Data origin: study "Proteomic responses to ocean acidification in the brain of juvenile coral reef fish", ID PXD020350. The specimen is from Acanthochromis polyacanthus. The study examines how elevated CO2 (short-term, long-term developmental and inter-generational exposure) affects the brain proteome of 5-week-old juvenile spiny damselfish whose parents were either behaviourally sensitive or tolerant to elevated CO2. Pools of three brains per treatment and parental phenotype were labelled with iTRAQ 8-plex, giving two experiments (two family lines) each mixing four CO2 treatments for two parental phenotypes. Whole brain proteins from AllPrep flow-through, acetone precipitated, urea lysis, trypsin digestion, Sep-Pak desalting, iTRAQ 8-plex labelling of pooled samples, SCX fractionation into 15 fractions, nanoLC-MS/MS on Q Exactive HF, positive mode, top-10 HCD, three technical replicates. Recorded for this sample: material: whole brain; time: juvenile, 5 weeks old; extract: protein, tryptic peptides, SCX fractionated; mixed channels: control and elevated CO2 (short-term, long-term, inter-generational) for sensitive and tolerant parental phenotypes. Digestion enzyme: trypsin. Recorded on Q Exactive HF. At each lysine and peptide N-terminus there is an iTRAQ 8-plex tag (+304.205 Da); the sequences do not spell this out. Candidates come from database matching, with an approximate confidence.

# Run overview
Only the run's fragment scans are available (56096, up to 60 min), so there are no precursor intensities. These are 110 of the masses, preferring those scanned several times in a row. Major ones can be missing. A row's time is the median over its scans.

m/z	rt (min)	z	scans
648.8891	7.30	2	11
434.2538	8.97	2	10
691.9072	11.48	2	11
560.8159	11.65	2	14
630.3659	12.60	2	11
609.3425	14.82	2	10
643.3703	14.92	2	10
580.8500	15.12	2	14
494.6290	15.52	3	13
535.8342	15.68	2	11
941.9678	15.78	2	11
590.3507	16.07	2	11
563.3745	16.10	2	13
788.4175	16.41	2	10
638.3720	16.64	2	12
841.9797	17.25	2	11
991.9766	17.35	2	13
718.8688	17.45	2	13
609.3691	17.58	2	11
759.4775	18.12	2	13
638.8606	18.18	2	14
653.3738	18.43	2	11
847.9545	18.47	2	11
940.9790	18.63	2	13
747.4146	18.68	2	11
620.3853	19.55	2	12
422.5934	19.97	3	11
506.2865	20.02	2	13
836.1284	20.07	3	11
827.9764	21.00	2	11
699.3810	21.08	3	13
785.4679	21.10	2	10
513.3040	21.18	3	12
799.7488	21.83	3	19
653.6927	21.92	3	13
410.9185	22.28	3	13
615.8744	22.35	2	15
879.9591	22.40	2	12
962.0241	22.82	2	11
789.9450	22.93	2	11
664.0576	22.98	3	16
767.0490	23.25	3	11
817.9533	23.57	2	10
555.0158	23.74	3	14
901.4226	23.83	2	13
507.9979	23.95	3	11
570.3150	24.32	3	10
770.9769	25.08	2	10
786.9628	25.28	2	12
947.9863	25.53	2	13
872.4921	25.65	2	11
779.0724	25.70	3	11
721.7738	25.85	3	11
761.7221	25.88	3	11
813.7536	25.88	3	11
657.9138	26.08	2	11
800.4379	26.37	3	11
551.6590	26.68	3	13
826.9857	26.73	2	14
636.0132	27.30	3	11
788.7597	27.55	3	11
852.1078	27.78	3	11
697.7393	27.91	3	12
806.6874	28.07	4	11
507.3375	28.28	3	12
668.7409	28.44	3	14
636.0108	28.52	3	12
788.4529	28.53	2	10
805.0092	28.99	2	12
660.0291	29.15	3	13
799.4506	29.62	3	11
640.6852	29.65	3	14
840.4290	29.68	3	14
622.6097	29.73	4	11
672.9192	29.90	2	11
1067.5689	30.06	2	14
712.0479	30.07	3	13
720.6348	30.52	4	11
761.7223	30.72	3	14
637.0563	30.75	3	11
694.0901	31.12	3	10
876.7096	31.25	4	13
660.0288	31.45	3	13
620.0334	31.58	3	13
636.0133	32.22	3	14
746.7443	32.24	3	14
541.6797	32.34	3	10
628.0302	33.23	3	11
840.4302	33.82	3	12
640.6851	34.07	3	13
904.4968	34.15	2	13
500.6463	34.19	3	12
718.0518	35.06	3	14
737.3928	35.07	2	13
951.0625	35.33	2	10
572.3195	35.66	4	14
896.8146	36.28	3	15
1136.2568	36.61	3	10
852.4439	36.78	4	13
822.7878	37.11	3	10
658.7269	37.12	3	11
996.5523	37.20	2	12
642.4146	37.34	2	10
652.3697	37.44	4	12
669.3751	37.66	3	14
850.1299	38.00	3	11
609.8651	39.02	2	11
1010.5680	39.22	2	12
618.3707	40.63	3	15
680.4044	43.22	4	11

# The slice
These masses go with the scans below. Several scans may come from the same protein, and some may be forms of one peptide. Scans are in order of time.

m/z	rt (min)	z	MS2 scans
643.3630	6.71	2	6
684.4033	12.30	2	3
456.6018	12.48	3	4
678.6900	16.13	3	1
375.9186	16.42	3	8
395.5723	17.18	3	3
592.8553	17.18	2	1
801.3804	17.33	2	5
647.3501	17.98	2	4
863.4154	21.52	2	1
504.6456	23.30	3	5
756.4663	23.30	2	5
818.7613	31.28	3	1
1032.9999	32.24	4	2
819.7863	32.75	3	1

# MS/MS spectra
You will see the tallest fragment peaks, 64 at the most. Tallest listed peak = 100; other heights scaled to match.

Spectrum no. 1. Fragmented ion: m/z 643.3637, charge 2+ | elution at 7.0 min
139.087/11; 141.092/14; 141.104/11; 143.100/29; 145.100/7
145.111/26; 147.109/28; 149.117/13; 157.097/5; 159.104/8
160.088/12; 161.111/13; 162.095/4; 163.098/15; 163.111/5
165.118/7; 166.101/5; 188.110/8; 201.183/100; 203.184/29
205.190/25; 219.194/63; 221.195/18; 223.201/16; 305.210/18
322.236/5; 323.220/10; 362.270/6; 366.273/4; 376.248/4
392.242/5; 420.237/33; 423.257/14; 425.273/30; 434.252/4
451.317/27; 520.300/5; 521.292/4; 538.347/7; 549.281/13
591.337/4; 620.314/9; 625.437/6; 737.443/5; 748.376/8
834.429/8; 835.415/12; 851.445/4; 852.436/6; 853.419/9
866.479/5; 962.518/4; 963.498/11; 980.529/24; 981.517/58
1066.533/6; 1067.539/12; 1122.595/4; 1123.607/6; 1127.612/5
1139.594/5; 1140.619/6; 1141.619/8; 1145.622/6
Putative IDs: unknown

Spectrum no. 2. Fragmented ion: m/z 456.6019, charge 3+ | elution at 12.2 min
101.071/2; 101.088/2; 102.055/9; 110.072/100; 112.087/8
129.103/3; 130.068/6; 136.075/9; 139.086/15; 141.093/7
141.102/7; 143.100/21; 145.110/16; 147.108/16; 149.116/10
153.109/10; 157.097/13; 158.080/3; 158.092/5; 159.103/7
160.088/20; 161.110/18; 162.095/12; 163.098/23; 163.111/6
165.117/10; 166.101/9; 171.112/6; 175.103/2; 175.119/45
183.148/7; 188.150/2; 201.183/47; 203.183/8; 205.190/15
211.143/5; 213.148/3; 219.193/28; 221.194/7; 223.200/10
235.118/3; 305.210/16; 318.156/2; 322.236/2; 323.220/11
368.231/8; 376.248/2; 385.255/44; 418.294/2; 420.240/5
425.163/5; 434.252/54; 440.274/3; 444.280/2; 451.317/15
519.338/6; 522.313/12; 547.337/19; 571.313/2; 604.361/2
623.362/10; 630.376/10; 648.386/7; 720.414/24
Putative IDs:
#1 ELTPTHPIR, confident
Labelled peaks: y1 175.119, y3 385.255, y4 522.313, y5 623.362, y6 720.414, b1 434.252, b2 547.337, b3 648.386, y1-NH3 158.092, y3-NH3 368.231, b3-H2O 630.376, a2 519.338, int. PI-CO 183.148, int. PI 211.143, int. HP 235.118, imm E 102.055, imm H 110.072, imm R-NH3 112.087, intact tag 305.210

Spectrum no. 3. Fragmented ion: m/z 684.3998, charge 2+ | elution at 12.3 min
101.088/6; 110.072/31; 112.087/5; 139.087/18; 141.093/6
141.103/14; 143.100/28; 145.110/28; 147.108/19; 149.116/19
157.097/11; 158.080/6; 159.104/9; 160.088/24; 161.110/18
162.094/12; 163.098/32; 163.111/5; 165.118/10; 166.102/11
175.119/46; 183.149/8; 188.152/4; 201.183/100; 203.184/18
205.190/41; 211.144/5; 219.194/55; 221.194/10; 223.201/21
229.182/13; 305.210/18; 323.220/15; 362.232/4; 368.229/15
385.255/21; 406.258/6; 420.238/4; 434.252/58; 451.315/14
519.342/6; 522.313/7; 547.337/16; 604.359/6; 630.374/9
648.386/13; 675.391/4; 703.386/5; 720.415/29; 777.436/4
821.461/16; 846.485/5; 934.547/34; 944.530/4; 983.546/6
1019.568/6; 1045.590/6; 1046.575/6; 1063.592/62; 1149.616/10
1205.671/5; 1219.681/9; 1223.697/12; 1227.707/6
The same neutral mass as scan 2, in a different charge state and at about the same time. The peaks in common include that scan's b1, b2, b3, y1, y3, y4 and y6.
Putative IDs:
#1 ELTPTHPIR, confident
Labelled peaks: y1 175.119, y3 385.255, y4 522.313, y6 720.415, y7 821.461, y8 934.547, b1 434.252, b2 547.337, b3 648.386, b5 846.485, b6 983.546, y3-NH3 368.229, y6-NH3 703.386, b3-H2O 630.374, a1 406.258, a2 519.342, precursor-H2O 2+ 675.391, imm H 110.072, imm R-NH3 112.087, intact tag 305.210

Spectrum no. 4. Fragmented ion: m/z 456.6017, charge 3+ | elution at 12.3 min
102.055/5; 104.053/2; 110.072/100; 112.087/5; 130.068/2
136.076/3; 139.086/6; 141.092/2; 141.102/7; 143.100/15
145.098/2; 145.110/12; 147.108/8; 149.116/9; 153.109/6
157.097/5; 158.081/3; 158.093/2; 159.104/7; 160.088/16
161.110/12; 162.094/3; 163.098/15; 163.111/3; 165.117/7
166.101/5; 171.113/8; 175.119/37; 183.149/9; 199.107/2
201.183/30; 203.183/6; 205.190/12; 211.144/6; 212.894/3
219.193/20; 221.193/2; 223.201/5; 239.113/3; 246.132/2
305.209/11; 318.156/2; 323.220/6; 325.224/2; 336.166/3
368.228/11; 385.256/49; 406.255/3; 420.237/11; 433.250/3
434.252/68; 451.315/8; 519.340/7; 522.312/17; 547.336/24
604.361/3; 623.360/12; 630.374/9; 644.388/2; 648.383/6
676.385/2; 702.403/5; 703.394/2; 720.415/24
The same precursor as scan 2 and at about the same time. Recurring here: scan 2's b1, b2, b3, y1, y3, y4, y5 and y6.
Putative IDs:
#1 ELTPTHPIR, confident
Labelled peaks: y1 175.119, y3 385.256, y4 522.312, y5 623.360, y6 720.415, b1 434.252, b2 547.336, b3 648.383, y1-NH3 158.093, y3-NH3 368.228, y6-H2O 702.403, y6-NH3 703.394, b3-H2O 630.374, a1 406.255, a2 519.340, int. TP-CO 171.113, int. PI-CO 183.149, int. TP 199.107, int. PI 211.144, int. TH 239.113, int. PTH-H2O 318.156, int. PTH 336.166, imm E 102.055, imm H 110.072, imm R-NH3 112.087, intact tag 305.209

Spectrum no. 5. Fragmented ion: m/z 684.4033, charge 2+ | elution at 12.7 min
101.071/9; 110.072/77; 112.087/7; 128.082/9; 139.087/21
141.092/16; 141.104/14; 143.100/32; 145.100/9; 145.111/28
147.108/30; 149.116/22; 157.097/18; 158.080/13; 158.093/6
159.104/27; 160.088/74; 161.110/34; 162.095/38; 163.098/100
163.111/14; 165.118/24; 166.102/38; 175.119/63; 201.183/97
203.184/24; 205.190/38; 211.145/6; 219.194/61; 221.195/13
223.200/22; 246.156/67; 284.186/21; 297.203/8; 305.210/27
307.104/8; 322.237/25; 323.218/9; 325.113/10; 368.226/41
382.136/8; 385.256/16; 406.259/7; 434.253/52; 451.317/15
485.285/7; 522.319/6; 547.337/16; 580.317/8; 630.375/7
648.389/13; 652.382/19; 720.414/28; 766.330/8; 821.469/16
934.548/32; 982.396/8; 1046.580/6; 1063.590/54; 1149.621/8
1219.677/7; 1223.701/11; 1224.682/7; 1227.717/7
The same precursor as scan 3 and at about the same time. Recurring here: scan 3's b2, b3, y1, y3, y4, y6, y7 and y8.
Putative IDs:
#1 ELTPTHPIR, confident
Labelled peaks: y1 175.119, y3 385.256, y4 522.319, y6 720.414, y7 821.469, y8 934.548, b1 434.253, b2 547.337, b3 648.389, y1-NH3 158.093, y3-NH3 368.226, b3-H2O 630.375, a1 406.259, imm H 110.072, imm R-NH3 112.087, intact tag 305.210

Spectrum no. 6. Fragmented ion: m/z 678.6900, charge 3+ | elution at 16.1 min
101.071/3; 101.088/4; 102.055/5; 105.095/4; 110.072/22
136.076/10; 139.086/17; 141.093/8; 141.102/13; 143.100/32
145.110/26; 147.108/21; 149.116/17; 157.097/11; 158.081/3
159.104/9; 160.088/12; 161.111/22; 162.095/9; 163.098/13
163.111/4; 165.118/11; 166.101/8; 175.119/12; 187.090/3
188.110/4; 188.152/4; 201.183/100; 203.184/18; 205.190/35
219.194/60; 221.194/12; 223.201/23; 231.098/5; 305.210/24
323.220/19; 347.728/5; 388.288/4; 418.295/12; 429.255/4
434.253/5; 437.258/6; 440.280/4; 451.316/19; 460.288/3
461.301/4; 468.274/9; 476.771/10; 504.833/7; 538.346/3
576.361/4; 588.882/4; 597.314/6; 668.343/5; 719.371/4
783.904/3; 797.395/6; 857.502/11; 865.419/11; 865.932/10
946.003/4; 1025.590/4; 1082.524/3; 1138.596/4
Putative IDs:
#1 YEAEVADEESRK, fairly confident
Labelled peaks: y1 451.316, y3 2+ 347.728, y5 2+ 476.771, y7 1138.596, y10 2+ 719.371, y11 2+ 783.904, b1 468.274, b2 597.314, b4 797.395, b7 1082.524, a1 440.280, imm E 102.055, imm Y 136.076, intact tag 305.210

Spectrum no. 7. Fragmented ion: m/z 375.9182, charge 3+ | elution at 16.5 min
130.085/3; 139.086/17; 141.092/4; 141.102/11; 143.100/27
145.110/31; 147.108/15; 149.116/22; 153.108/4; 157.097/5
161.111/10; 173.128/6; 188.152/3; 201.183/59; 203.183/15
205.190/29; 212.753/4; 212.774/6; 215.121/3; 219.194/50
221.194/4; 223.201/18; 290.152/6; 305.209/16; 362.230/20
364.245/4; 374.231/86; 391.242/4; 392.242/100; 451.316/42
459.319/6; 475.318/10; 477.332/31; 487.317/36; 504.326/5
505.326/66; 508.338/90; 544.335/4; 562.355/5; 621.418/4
Putative IDs: unidentified

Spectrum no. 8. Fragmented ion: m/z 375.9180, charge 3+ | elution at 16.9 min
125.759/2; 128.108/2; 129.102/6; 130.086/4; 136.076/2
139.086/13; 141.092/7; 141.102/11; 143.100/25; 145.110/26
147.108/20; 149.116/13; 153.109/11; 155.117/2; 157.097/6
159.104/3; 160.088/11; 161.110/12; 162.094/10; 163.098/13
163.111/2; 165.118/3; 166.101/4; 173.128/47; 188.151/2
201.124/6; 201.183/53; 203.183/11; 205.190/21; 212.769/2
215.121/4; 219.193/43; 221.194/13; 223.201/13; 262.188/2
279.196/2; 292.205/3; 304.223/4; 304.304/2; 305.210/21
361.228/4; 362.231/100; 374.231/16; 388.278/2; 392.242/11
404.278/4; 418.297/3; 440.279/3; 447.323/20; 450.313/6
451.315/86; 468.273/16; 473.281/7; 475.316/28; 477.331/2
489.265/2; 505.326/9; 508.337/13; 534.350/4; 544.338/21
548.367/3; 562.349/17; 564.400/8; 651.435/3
Putative IDs: none found

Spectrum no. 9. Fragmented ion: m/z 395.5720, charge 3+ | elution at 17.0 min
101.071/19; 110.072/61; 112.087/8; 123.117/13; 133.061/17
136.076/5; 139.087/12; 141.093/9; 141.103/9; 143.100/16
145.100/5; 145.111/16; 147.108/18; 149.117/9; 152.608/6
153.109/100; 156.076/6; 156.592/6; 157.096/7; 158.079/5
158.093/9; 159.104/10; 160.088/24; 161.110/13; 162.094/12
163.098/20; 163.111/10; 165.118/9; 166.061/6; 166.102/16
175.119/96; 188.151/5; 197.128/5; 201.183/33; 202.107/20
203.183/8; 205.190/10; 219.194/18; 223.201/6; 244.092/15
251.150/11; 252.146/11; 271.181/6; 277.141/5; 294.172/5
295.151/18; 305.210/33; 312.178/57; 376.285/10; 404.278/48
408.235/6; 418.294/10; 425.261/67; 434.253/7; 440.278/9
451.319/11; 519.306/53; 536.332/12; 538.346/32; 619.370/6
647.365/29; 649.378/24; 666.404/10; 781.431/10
Putative IDs:
#1 VDQLIHR, confident
Labelled peaks: y1 175.119, y2 312.178, y2 2+ 156.592, y3 425.261, y4 538.346, y5 666.404, y6 781.431, b1 404.278, b2 519.306, b3 647.365, y1-NH3 158.093, y2-NH3 295.151, y3-NH3 408.235, y5-NH3 649.378, a1 376.285, a3 619.370, int. DQ 244.092, int. IH 251.150, imm Q 101.071, imm H 110.072, imm R-NH3 112.087, intact tag 305.210

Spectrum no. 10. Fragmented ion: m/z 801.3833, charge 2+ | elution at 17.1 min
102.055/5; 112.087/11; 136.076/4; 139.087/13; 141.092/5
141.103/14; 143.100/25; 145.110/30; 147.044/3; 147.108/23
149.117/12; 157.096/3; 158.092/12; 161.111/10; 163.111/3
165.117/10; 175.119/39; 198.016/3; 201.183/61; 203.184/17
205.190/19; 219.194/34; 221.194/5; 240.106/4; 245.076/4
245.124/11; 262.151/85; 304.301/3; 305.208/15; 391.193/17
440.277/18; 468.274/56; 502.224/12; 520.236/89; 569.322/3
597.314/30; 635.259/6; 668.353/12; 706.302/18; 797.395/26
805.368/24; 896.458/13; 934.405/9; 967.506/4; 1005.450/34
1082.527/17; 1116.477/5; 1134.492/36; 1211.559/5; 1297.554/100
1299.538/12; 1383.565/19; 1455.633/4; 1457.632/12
Against scan 6, this peptide measures about 432.30 Da lighter. The peaks in common include scan 6's b1, b2, b4 and b7. Shifted by that mass: that scan's y7 to 706.302 (y6 here).
Putative IDs:
#1 YEAEVADEESR, confident
Labelled peaks: y1 175.119, y2 262.151, y3 391.193, y4 520.236, y5 635.259, y6 706.302, y7 805.368, y8 934.405, y9 1005.450, y10 1134.492, b1 468.274, b2 597.314, b3 668.353, b4 797.395, b5 896.458, b6 967.506, b7 1082.527, b8 1211.559, y1-NH3 158.092, y2-NH3 245.124, y4-H2O 502.224, y10-H2O 1116.477, a1 440.277, a2 569.322, int. DE 245.076, imm E 102.055, imm R-NH3 112.087, imm Y 136.076

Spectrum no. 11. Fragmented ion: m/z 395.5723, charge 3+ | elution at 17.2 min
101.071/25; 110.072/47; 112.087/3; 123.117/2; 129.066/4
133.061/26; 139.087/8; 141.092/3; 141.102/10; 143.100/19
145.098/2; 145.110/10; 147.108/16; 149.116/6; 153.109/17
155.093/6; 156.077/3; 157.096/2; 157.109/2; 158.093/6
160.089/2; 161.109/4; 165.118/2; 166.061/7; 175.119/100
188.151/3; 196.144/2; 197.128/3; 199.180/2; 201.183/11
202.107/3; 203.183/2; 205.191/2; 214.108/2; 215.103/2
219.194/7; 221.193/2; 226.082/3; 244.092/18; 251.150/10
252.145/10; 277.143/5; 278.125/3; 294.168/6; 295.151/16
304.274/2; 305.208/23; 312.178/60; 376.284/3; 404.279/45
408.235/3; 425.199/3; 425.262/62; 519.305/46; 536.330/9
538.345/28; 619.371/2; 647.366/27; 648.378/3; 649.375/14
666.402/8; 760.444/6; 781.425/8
Same precursor as scan 9 and at about the same time. Recurring here: scan 9's b2, b3, y1, y2, y3, y4, y5 and y6.
Putative IDs:
#1 VDQLIHR, confident
Labelled peaks: y1 175.119, y2 312.178, y3 425.262, y4 538.345, y5 666.402, y6 781.425, b1 404.279, b2 519.305, b3 647.366, b4 760.444, y1-H2O 157.109, y1-NH3 158.093, y2-H2O 294.168, y2-NH3 295.151, y3-NH3 408.235, y5-NH3 649.375, a1 376.284, a3 619.371, int. DQ 244.092, int. IH 251.150, imm Q 101.071, imm H 110.072, imm R-NH3 112.087

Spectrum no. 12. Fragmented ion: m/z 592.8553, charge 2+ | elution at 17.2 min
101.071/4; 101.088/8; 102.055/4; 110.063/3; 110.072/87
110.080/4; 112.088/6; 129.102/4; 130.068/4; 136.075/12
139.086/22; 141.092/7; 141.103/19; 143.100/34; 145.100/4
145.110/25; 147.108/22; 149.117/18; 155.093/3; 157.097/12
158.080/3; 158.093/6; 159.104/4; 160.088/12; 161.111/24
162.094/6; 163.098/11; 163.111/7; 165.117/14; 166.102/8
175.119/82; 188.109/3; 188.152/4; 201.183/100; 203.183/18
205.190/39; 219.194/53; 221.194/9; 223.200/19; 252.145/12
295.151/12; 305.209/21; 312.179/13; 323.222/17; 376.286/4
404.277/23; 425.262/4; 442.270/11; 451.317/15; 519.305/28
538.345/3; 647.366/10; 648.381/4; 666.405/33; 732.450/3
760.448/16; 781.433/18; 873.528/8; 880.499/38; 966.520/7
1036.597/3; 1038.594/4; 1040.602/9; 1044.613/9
Same neutral mass as scan 11, at another charge and at about the same time. Shared peaks include that scan's b3, b4, y1, y2, y3, y4, y5 and y6.
Putative IDs:
#1 VDQLIHR, confident
Labelled peaks: y1 175.119, y2 312.179, y3 425.262, y4 538.345, y5 666.405, y6 781.433, b1 404.277, b2 519.305, b3 647.366, b4 760.448, b5 873.528, y1-NH3 158.093, y2-NH3 295.151, a1 376.286, a4 732.450, imm Q 101.071, imm H 110.072, imm R-NH3 112.088, intact tag 305.209

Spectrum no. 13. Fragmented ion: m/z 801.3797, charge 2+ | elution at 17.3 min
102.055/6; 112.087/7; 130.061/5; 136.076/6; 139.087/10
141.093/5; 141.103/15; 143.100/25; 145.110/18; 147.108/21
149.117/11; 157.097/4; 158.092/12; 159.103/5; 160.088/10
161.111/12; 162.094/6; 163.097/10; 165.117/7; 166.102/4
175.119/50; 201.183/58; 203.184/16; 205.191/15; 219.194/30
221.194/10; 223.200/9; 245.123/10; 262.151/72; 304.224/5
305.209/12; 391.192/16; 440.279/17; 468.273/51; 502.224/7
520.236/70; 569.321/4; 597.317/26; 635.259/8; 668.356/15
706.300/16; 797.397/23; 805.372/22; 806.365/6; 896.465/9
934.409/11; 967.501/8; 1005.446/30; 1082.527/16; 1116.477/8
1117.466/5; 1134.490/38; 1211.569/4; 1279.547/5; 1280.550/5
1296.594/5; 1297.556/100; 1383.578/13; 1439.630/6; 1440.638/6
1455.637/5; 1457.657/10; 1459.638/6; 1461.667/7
Same precursor as scan 10 and at about the same time. Recurring here: scan 10's y3, y4, y5, y6, y7, y8, y9 and y10.
Putative IDs:
#1 YEAEVADEESR, confident
Labelled peaks: y1 175.119, y2 262.151, y3 391.192, y4 520.236, y5 635.259, y6 706.300, y7 805.372, y8 934.409, y9 1005.446, y10 1134.490, b1 468.273, b2 597.317, b3 668.356, b4 797.397, b5 896.465, b6 967.501, b7 1082.527, b8 1211.569, y1-NH3 158.092, y2-NH3 245.123, y4-H2O 502.224, y10-H2O 1116.477, y10-NH3 1117.466, a1 440.279, a2 569.321, imm E 102.055, imm R-NH3 112.087, imm Y 136.076, intact tag 305.209

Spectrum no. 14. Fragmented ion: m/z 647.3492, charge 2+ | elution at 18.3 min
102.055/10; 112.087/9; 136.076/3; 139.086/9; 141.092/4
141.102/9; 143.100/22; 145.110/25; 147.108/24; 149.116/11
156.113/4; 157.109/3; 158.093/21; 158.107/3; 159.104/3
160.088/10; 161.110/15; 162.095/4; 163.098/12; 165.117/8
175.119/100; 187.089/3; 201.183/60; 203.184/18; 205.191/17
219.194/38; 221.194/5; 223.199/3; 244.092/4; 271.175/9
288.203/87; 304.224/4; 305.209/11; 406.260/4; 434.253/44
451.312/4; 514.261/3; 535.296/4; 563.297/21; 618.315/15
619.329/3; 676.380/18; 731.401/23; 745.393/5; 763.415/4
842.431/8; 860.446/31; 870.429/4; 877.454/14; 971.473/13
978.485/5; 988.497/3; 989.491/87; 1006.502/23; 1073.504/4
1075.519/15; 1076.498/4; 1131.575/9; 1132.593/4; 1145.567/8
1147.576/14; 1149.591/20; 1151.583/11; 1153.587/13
Putative IDs:
#1 EELSNELR, confident
Labelled peaks: y1 175.119, y2 288.203, y5 618.315, y6 731.401, y7 860.446, b1 434.253, b2 563.297, b3 676.380, b4 763.415, b5 877.454, b6 1006.502, y1-H2O 157.109, y1-NH3 158.093, y2-NH3 271.175, y4-NH3 514.261, y7-H2O 842.431, b4-H2O 745.393, b6-H2O 988.497, a1 406.260, a2 535.296, int. NE 244.092, imm E 102.055, imm R-NH3 112.087, intact tag 305.209

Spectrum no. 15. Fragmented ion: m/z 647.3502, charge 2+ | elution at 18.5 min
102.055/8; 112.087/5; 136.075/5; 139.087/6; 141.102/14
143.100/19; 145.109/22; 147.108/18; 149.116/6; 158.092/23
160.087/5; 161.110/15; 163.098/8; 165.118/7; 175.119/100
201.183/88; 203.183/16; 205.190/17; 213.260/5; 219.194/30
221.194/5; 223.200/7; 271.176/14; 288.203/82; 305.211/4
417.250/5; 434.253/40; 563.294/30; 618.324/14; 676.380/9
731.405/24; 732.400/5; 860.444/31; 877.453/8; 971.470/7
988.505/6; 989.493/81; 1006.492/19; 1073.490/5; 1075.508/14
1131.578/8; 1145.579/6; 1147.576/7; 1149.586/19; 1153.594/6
The same precursor as scan 14 and at about the same time. Recurring here: that scan's b3, b5, b6, y1, y2, y5, y6 and y7.
Putative IDs:
#1 EELSNELR, confident
Labelled peaks: y1 175.119, y2 288.203, y3 417.250, y5 618.324, y6 731.405, y7 860.444, b1 434.253, b2 563.294, b3 676.380, b5 877.453, b6 1006.492, y1-NH3 158.092, y2-NH3 271.176, b6-H2O 988.505, imm E 102.055, imm R-NH3 112.087, intact tag 305.211

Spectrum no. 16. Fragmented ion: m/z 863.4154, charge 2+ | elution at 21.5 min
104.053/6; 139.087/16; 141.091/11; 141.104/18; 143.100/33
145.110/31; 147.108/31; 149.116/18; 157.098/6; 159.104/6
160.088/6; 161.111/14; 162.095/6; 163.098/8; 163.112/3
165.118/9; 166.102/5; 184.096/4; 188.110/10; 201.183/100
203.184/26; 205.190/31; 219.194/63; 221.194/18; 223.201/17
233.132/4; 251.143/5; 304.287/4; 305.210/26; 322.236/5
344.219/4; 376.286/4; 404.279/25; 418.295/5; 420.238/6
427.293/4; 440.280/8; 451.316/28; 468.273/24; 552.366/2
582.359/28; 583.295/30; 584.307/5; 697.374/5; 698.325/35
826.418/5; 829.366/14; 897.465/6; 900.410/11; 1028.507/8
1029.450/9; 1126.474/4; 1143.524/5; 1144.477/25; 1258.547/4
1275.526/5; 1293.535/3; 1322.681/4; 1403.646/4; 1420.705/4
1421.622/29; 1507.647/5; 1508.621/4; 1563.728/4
Putative IDs:
#1 YDDMAEDMK, confident
Labelled peaks: y1 451.316, y2 582.359, y3 697.374, y4 826.418, y5 897.465, y6 1028.507, y7 1143.524, y8 1258.547, b1 468.273, b2 583.295, b3 698.325, b4 829.366, b5 900.410, b6 1029.450, b7 1144.477, b8 1275.526, b7-H2O 1126.474, a1 440.280, imm M 104.053, intact tag 305.210

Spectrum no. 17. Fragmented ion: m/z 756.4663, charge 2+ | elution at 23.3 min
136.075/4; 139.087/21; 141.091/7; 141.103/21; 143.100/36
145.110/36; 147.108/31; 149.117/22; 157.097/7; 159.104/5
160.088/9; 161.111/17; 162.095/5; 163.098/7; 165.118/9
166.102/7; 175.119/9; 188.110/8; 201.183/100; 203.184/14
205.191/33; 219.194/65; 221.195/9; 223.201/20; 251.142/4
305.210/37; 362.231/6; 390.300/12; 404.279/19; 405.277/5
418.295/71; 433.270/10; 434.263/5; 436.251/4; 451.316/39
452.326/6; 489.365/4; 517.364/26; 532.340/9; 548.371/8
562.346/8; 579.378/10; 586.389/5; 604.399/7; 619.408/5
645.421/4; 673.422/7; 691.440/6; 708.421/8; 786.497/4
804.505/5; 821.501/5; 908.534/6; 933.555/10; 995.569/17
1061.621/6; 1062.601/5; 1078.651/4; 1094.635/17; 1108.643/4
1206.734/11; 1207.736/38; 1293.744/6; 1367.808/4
Putative IDs:
#1 IVSSLEQK, fairly confident
#2 VISSIEQK, doubtful
Labelled peaks (best match): y1 451.316, y2 579.378, y3 708.421, y4 821.501, y5 908.534, y6 995.569, y7 1094.635, b1 418.295, b2 517.364, b3 604.399, b4 691.440, b5 804.505, b6 933.555, b7 1061.621, y2-NH3 562.346, b3-H2O 586.389, b4-H2O 673.422, b5-H2O 786.497, a1 390.300, a2 489.365, intact tag 305.210

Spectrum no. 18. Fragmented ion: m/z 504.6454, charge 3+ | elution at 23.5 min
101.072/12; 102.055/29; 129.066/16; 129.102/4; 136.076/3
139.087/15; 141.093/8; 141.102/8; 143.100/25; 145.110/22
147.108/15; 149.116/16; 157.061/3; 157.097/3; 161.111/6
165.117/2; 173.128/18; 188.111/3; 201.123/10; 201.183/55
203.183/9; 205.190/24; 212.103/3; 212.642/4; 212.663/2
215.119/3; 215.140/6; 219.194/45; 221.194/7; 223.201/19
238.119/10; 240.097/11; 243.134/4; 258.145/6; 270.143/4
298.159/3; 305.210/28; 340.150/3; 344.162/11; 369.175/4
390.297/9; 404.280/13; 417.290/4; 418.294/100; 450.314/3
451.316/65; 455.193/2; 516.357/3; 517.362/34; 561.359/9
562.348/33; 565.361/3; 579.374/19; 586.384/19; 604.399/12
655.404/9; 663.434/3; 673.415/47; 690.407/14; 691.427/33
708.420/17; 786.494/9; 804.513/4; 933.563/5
Same neutral mass as scan 17, at another charge and at about the same time. Shared peaks include that scan's b2, b3, b4, b5, b6, y1, y2 and y3.
Putative IDs:
#1 IVSSLEQK, leaning
#2 VISSIEQK, doubtful
Labelled peaks (best match): y1 451.316, y2 579.374, y3 708.420, b1 418.294, b2 517.362, b3 604.399, b4 691.427, b5 804.513, b6 933.563, y2-NH3 562.348, y3-H2O 690.407, b3-H2O 586.384, b4-H2O 673.415, b5-H2O 786.494, a1 390.297, a4 663.434, int. SL-CO 173.128, int. SL 201.123, int. LE-CO 215.140, int. LE 243.134, imm Q 101.072, imm E 102.055, intact tag 305.210

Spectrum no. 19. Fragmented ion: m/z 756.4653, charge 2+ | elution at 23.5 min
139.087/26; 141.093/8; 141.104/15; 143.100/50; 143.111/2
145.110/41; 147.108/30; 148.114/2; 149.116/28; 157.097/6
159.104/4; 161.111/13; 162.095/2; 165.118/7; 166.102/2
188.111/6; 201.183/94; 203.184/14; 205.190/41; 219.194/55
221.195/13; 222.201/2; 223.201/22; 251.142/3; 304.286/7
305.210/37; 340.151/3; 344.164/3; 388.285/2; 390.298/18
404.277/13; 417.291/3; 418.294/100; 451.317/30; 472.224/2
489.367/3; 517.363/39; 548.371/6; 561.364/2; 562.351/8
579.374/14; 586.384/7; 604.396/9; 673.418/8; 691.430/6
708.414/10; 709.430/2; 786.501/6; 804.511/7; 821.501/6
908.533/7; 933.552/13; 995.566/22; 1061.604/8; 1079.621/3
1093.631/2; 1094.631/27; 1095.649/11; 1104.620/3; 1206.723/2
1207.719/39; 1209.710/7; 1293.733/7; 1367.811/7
Same precursor as scan 17 and at about the same time. Recurring here: that scan's b7, y1, y2, y3, y4, y5, y6 and y7.
Putative IDs:
#1 IVSSLEQK, confident
Labelled peaks: y1 451.317, y2 579.374, y3 708.414, y4 821.501, y5 908.533, y6 995.566, y7 1094.631, b1 418.294, b2 517.363, b3 604.396, b4 691.430, b5 804.511, b6 933.552, b7 1061.604, y2-H2O 561.364, y2-NH3 562.351, b3-H2O 586.384, b4-H2O 673.418, b5-H2O 786.501, a1 390.298, a2 489.367, intact tag 305.210

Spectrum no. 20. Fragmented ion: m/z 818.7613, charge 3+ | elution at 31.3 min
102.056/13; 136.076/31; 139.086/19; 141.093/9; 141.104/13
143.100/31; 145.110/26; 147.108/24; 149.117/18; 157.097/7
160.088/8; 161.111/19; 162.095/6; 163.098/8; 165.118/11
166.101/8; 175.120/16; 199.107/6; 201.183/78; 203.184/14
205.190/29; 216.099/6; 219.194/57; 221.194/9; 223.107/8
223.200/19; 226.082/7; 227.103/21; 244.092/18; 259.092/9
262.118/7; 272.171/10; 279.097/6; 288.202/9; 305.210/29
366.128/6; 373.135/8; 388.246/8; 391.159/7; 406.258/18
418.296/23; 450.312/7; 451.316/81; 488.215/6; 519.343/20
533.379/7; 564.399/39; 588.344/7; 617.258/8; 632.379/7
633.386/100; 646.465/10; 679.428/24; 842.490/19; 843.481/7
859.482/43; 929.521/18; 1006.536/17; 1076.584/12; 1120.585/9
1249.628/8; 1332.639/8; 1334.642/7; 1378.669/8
Putative IDs:
#1 TLNPEFNEEFSYDIK, confident
Labelled peaks: y1 451.316, y2 564.399, y3 679.428, y4 842.490, y5 929.521, y6 1076.584, b1 406.258, b2 519.343, b3 633.386, b5 859.482, b6 1006.536, b7 1120.585, b8 1249.628, b9 1378.669, int. SYD 366.128, int. NEE 373.135, int. EFN 391.159, int. NPEF 488.215, imm E 102.056, imm Y 136.076, intact tag 305.210

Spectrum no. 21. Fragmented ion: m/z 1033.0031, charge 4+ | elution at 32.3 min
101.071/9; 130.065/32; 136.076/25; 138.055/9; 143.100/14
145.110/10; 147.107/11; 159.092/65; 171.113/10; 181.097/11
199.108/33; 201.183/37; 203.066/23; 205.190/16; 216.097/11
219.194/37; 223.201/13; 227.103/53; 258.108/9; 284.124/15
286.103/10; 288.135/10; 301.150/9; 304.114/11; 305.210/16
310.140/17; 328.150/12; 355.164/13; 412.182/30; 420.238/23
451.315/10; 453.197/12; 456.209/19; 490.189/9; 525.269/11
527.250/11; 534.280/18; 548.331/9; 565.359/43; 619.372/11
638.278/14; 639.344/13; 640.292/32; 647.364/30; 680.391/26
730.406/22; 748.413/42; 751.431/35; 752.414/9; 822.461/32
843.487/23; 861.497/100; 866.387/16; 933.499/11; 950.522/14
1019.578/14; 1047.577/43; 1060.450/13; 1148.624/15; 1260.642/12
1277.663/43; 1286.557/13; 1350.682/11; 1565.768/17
Putative IDs:
#1 DNLTLWTSDSQPEPEGQLDYAGEPTEQAADKN at M+1, fairly confident
Labelled peaks: y2 565.359, y3 680.391, y4 751.431, y5 822.461, y6 950.522, y9 1277.663, b1 420.238, b2 534.280, b3 647.364, b4 748.413, b5 861.497, b6 1047.577, b7 1148.624, b9 1350.682, b11 1565.768, y2-NH3 548.331, y6-NH3 933.499, y9-NH3 1260.642, b4-H2O 730.406, b5-H2O 843.487, a3 619.372, a6 1019.578, int. PT-CO 171.113, int. PT-H2O 181.097, int. PT 199.108, int. SD 203.066, int. SQ 216.097, int. PE 227.103, int. EQ 258.108, int. PEG 284.124, int. TSD-H2O 286.103, int. WT 288.135, int. TSD 304.114, int. EPT-H2O 310.140, int. EPT 328.150, int. QPE 355.164, int. PEGQ 412.182, int. PEPE 453.197, int. PTEQ 456.209, int. WTSD 490.189, int. PEGQL 525.269, int. PEPEGQ 638.278, int. PEGQLD 640.292, imm Q 101.071, imm Y 136.076, imm W 159.092, intact tag 305.210

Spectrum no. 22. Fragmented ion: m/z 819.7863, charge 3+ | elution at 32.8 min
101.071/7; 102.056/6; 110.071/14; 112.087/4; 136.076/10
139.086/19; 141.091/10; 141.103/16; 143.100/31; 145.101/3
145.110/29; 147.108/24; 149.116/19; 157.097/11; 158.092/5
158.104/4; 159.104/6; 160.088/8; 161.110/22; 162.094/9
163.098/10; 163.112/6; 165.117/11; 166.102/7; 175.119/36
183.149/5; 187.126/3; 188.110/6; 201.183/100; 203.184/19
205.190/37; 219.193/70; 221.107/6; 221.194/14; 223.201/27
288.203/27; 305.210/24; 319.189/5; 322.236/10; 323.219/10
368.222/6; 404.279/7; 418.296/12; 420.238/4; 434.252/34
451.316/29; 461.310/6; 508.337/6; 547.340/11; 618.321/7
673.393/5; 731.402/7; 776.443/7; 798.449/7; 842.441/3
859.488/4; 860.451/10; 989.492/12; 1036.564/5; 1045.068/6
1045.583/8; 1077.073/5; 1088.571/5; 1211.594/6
Relative to scan 15, this peptide measures about 1163.65 Da heavier. Shared peaks include scan 15's b1, y1, y2, y5, y6 and y7.
Putative IDs:
#1 EITQM[Oxidation]LKEELSNELR, confident
Labelled peaks: y1 175.119, y2 288.203, y5 618.321, y6 731.402, y7 860.451, y8 989.492, b1 434.252, b2 547.340, b4 776.443, b6 1036.564, y1-NH3 158.092, y7-H2O 842.441, b5-CH4SO 859.488, b13-NH3 2+ 1077.073, precursor-CH4SO 3+ 798.449, imm Q 101.071, imm E 102.056, imm R-NH3 112.087

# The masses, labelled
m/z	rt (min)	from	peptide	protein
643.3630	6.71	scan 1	unlabelled	-
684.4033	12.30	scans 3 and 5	ELTPTHPIR	14-3-3-like protein (A0A3Q1FG72)
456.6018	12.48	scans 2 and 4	ELTPTHPIR	14-3-3-like protein (A0A3Q1FG72)
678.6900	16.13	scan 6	YEAEVADEESRK	14-3-3-like protein (A0A3Q1FG72)
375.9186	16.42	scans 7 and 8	unlabelled	-
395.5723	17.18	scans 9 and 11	VDQLIHR	14-3-3-like protein (A0A3Q1FG72)
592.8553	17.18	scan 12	VDQLIHR	14-3-3-like protein (A0A3Q1FG72)
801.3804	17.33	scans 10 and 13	YEAEVADEESR	14-3-3-like protein (A0A3Q1FG72)
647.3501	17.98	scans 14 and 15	EELSNELR	14-3-3-like protein (A0A3Q1FG72)
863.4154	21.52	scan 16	YDDMAEDMK	14-3-3-like protein (A0A3Q1FG72)
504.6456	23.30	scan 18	IVSSLEQK (uncertain)	14-3-3-like protein (A0A3Q1FG72), if the peptide is right
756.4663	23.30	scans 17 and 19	IVSSLEQK	14-3-3-like protein (A0A3Q1FG72)
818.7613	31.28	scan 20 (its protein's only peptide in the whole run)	TLNPEFNEEFSYDIK	C2 domain-containing protein (A0A3Q1FSJ6) (rests on one peptide)
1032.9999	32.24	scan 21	DNLTLWTSDSQPEPEGQLDYAGEPTEQAADKN at M+1	14-3-3-like protein (A0A3Q1FG72)
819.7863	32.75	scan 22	EITQM[Oxidation]LKEELSNELR	14-3-3-like protein (A0A3Q1FG72)

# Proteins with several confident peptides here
- Scans 2, 3, 4, 5, 6, 9, 10, 11, 12, 13, 14, 15, 16, 17, 19, 21 and 22: 9 peptides of 14-3-3-like protein (A0A3Q1FG72). These scans cover residues 38-44, 54-77, 97-104, 163-174, 194-202 and 258-289 of its 289 residues. Scan 18 may belong here too.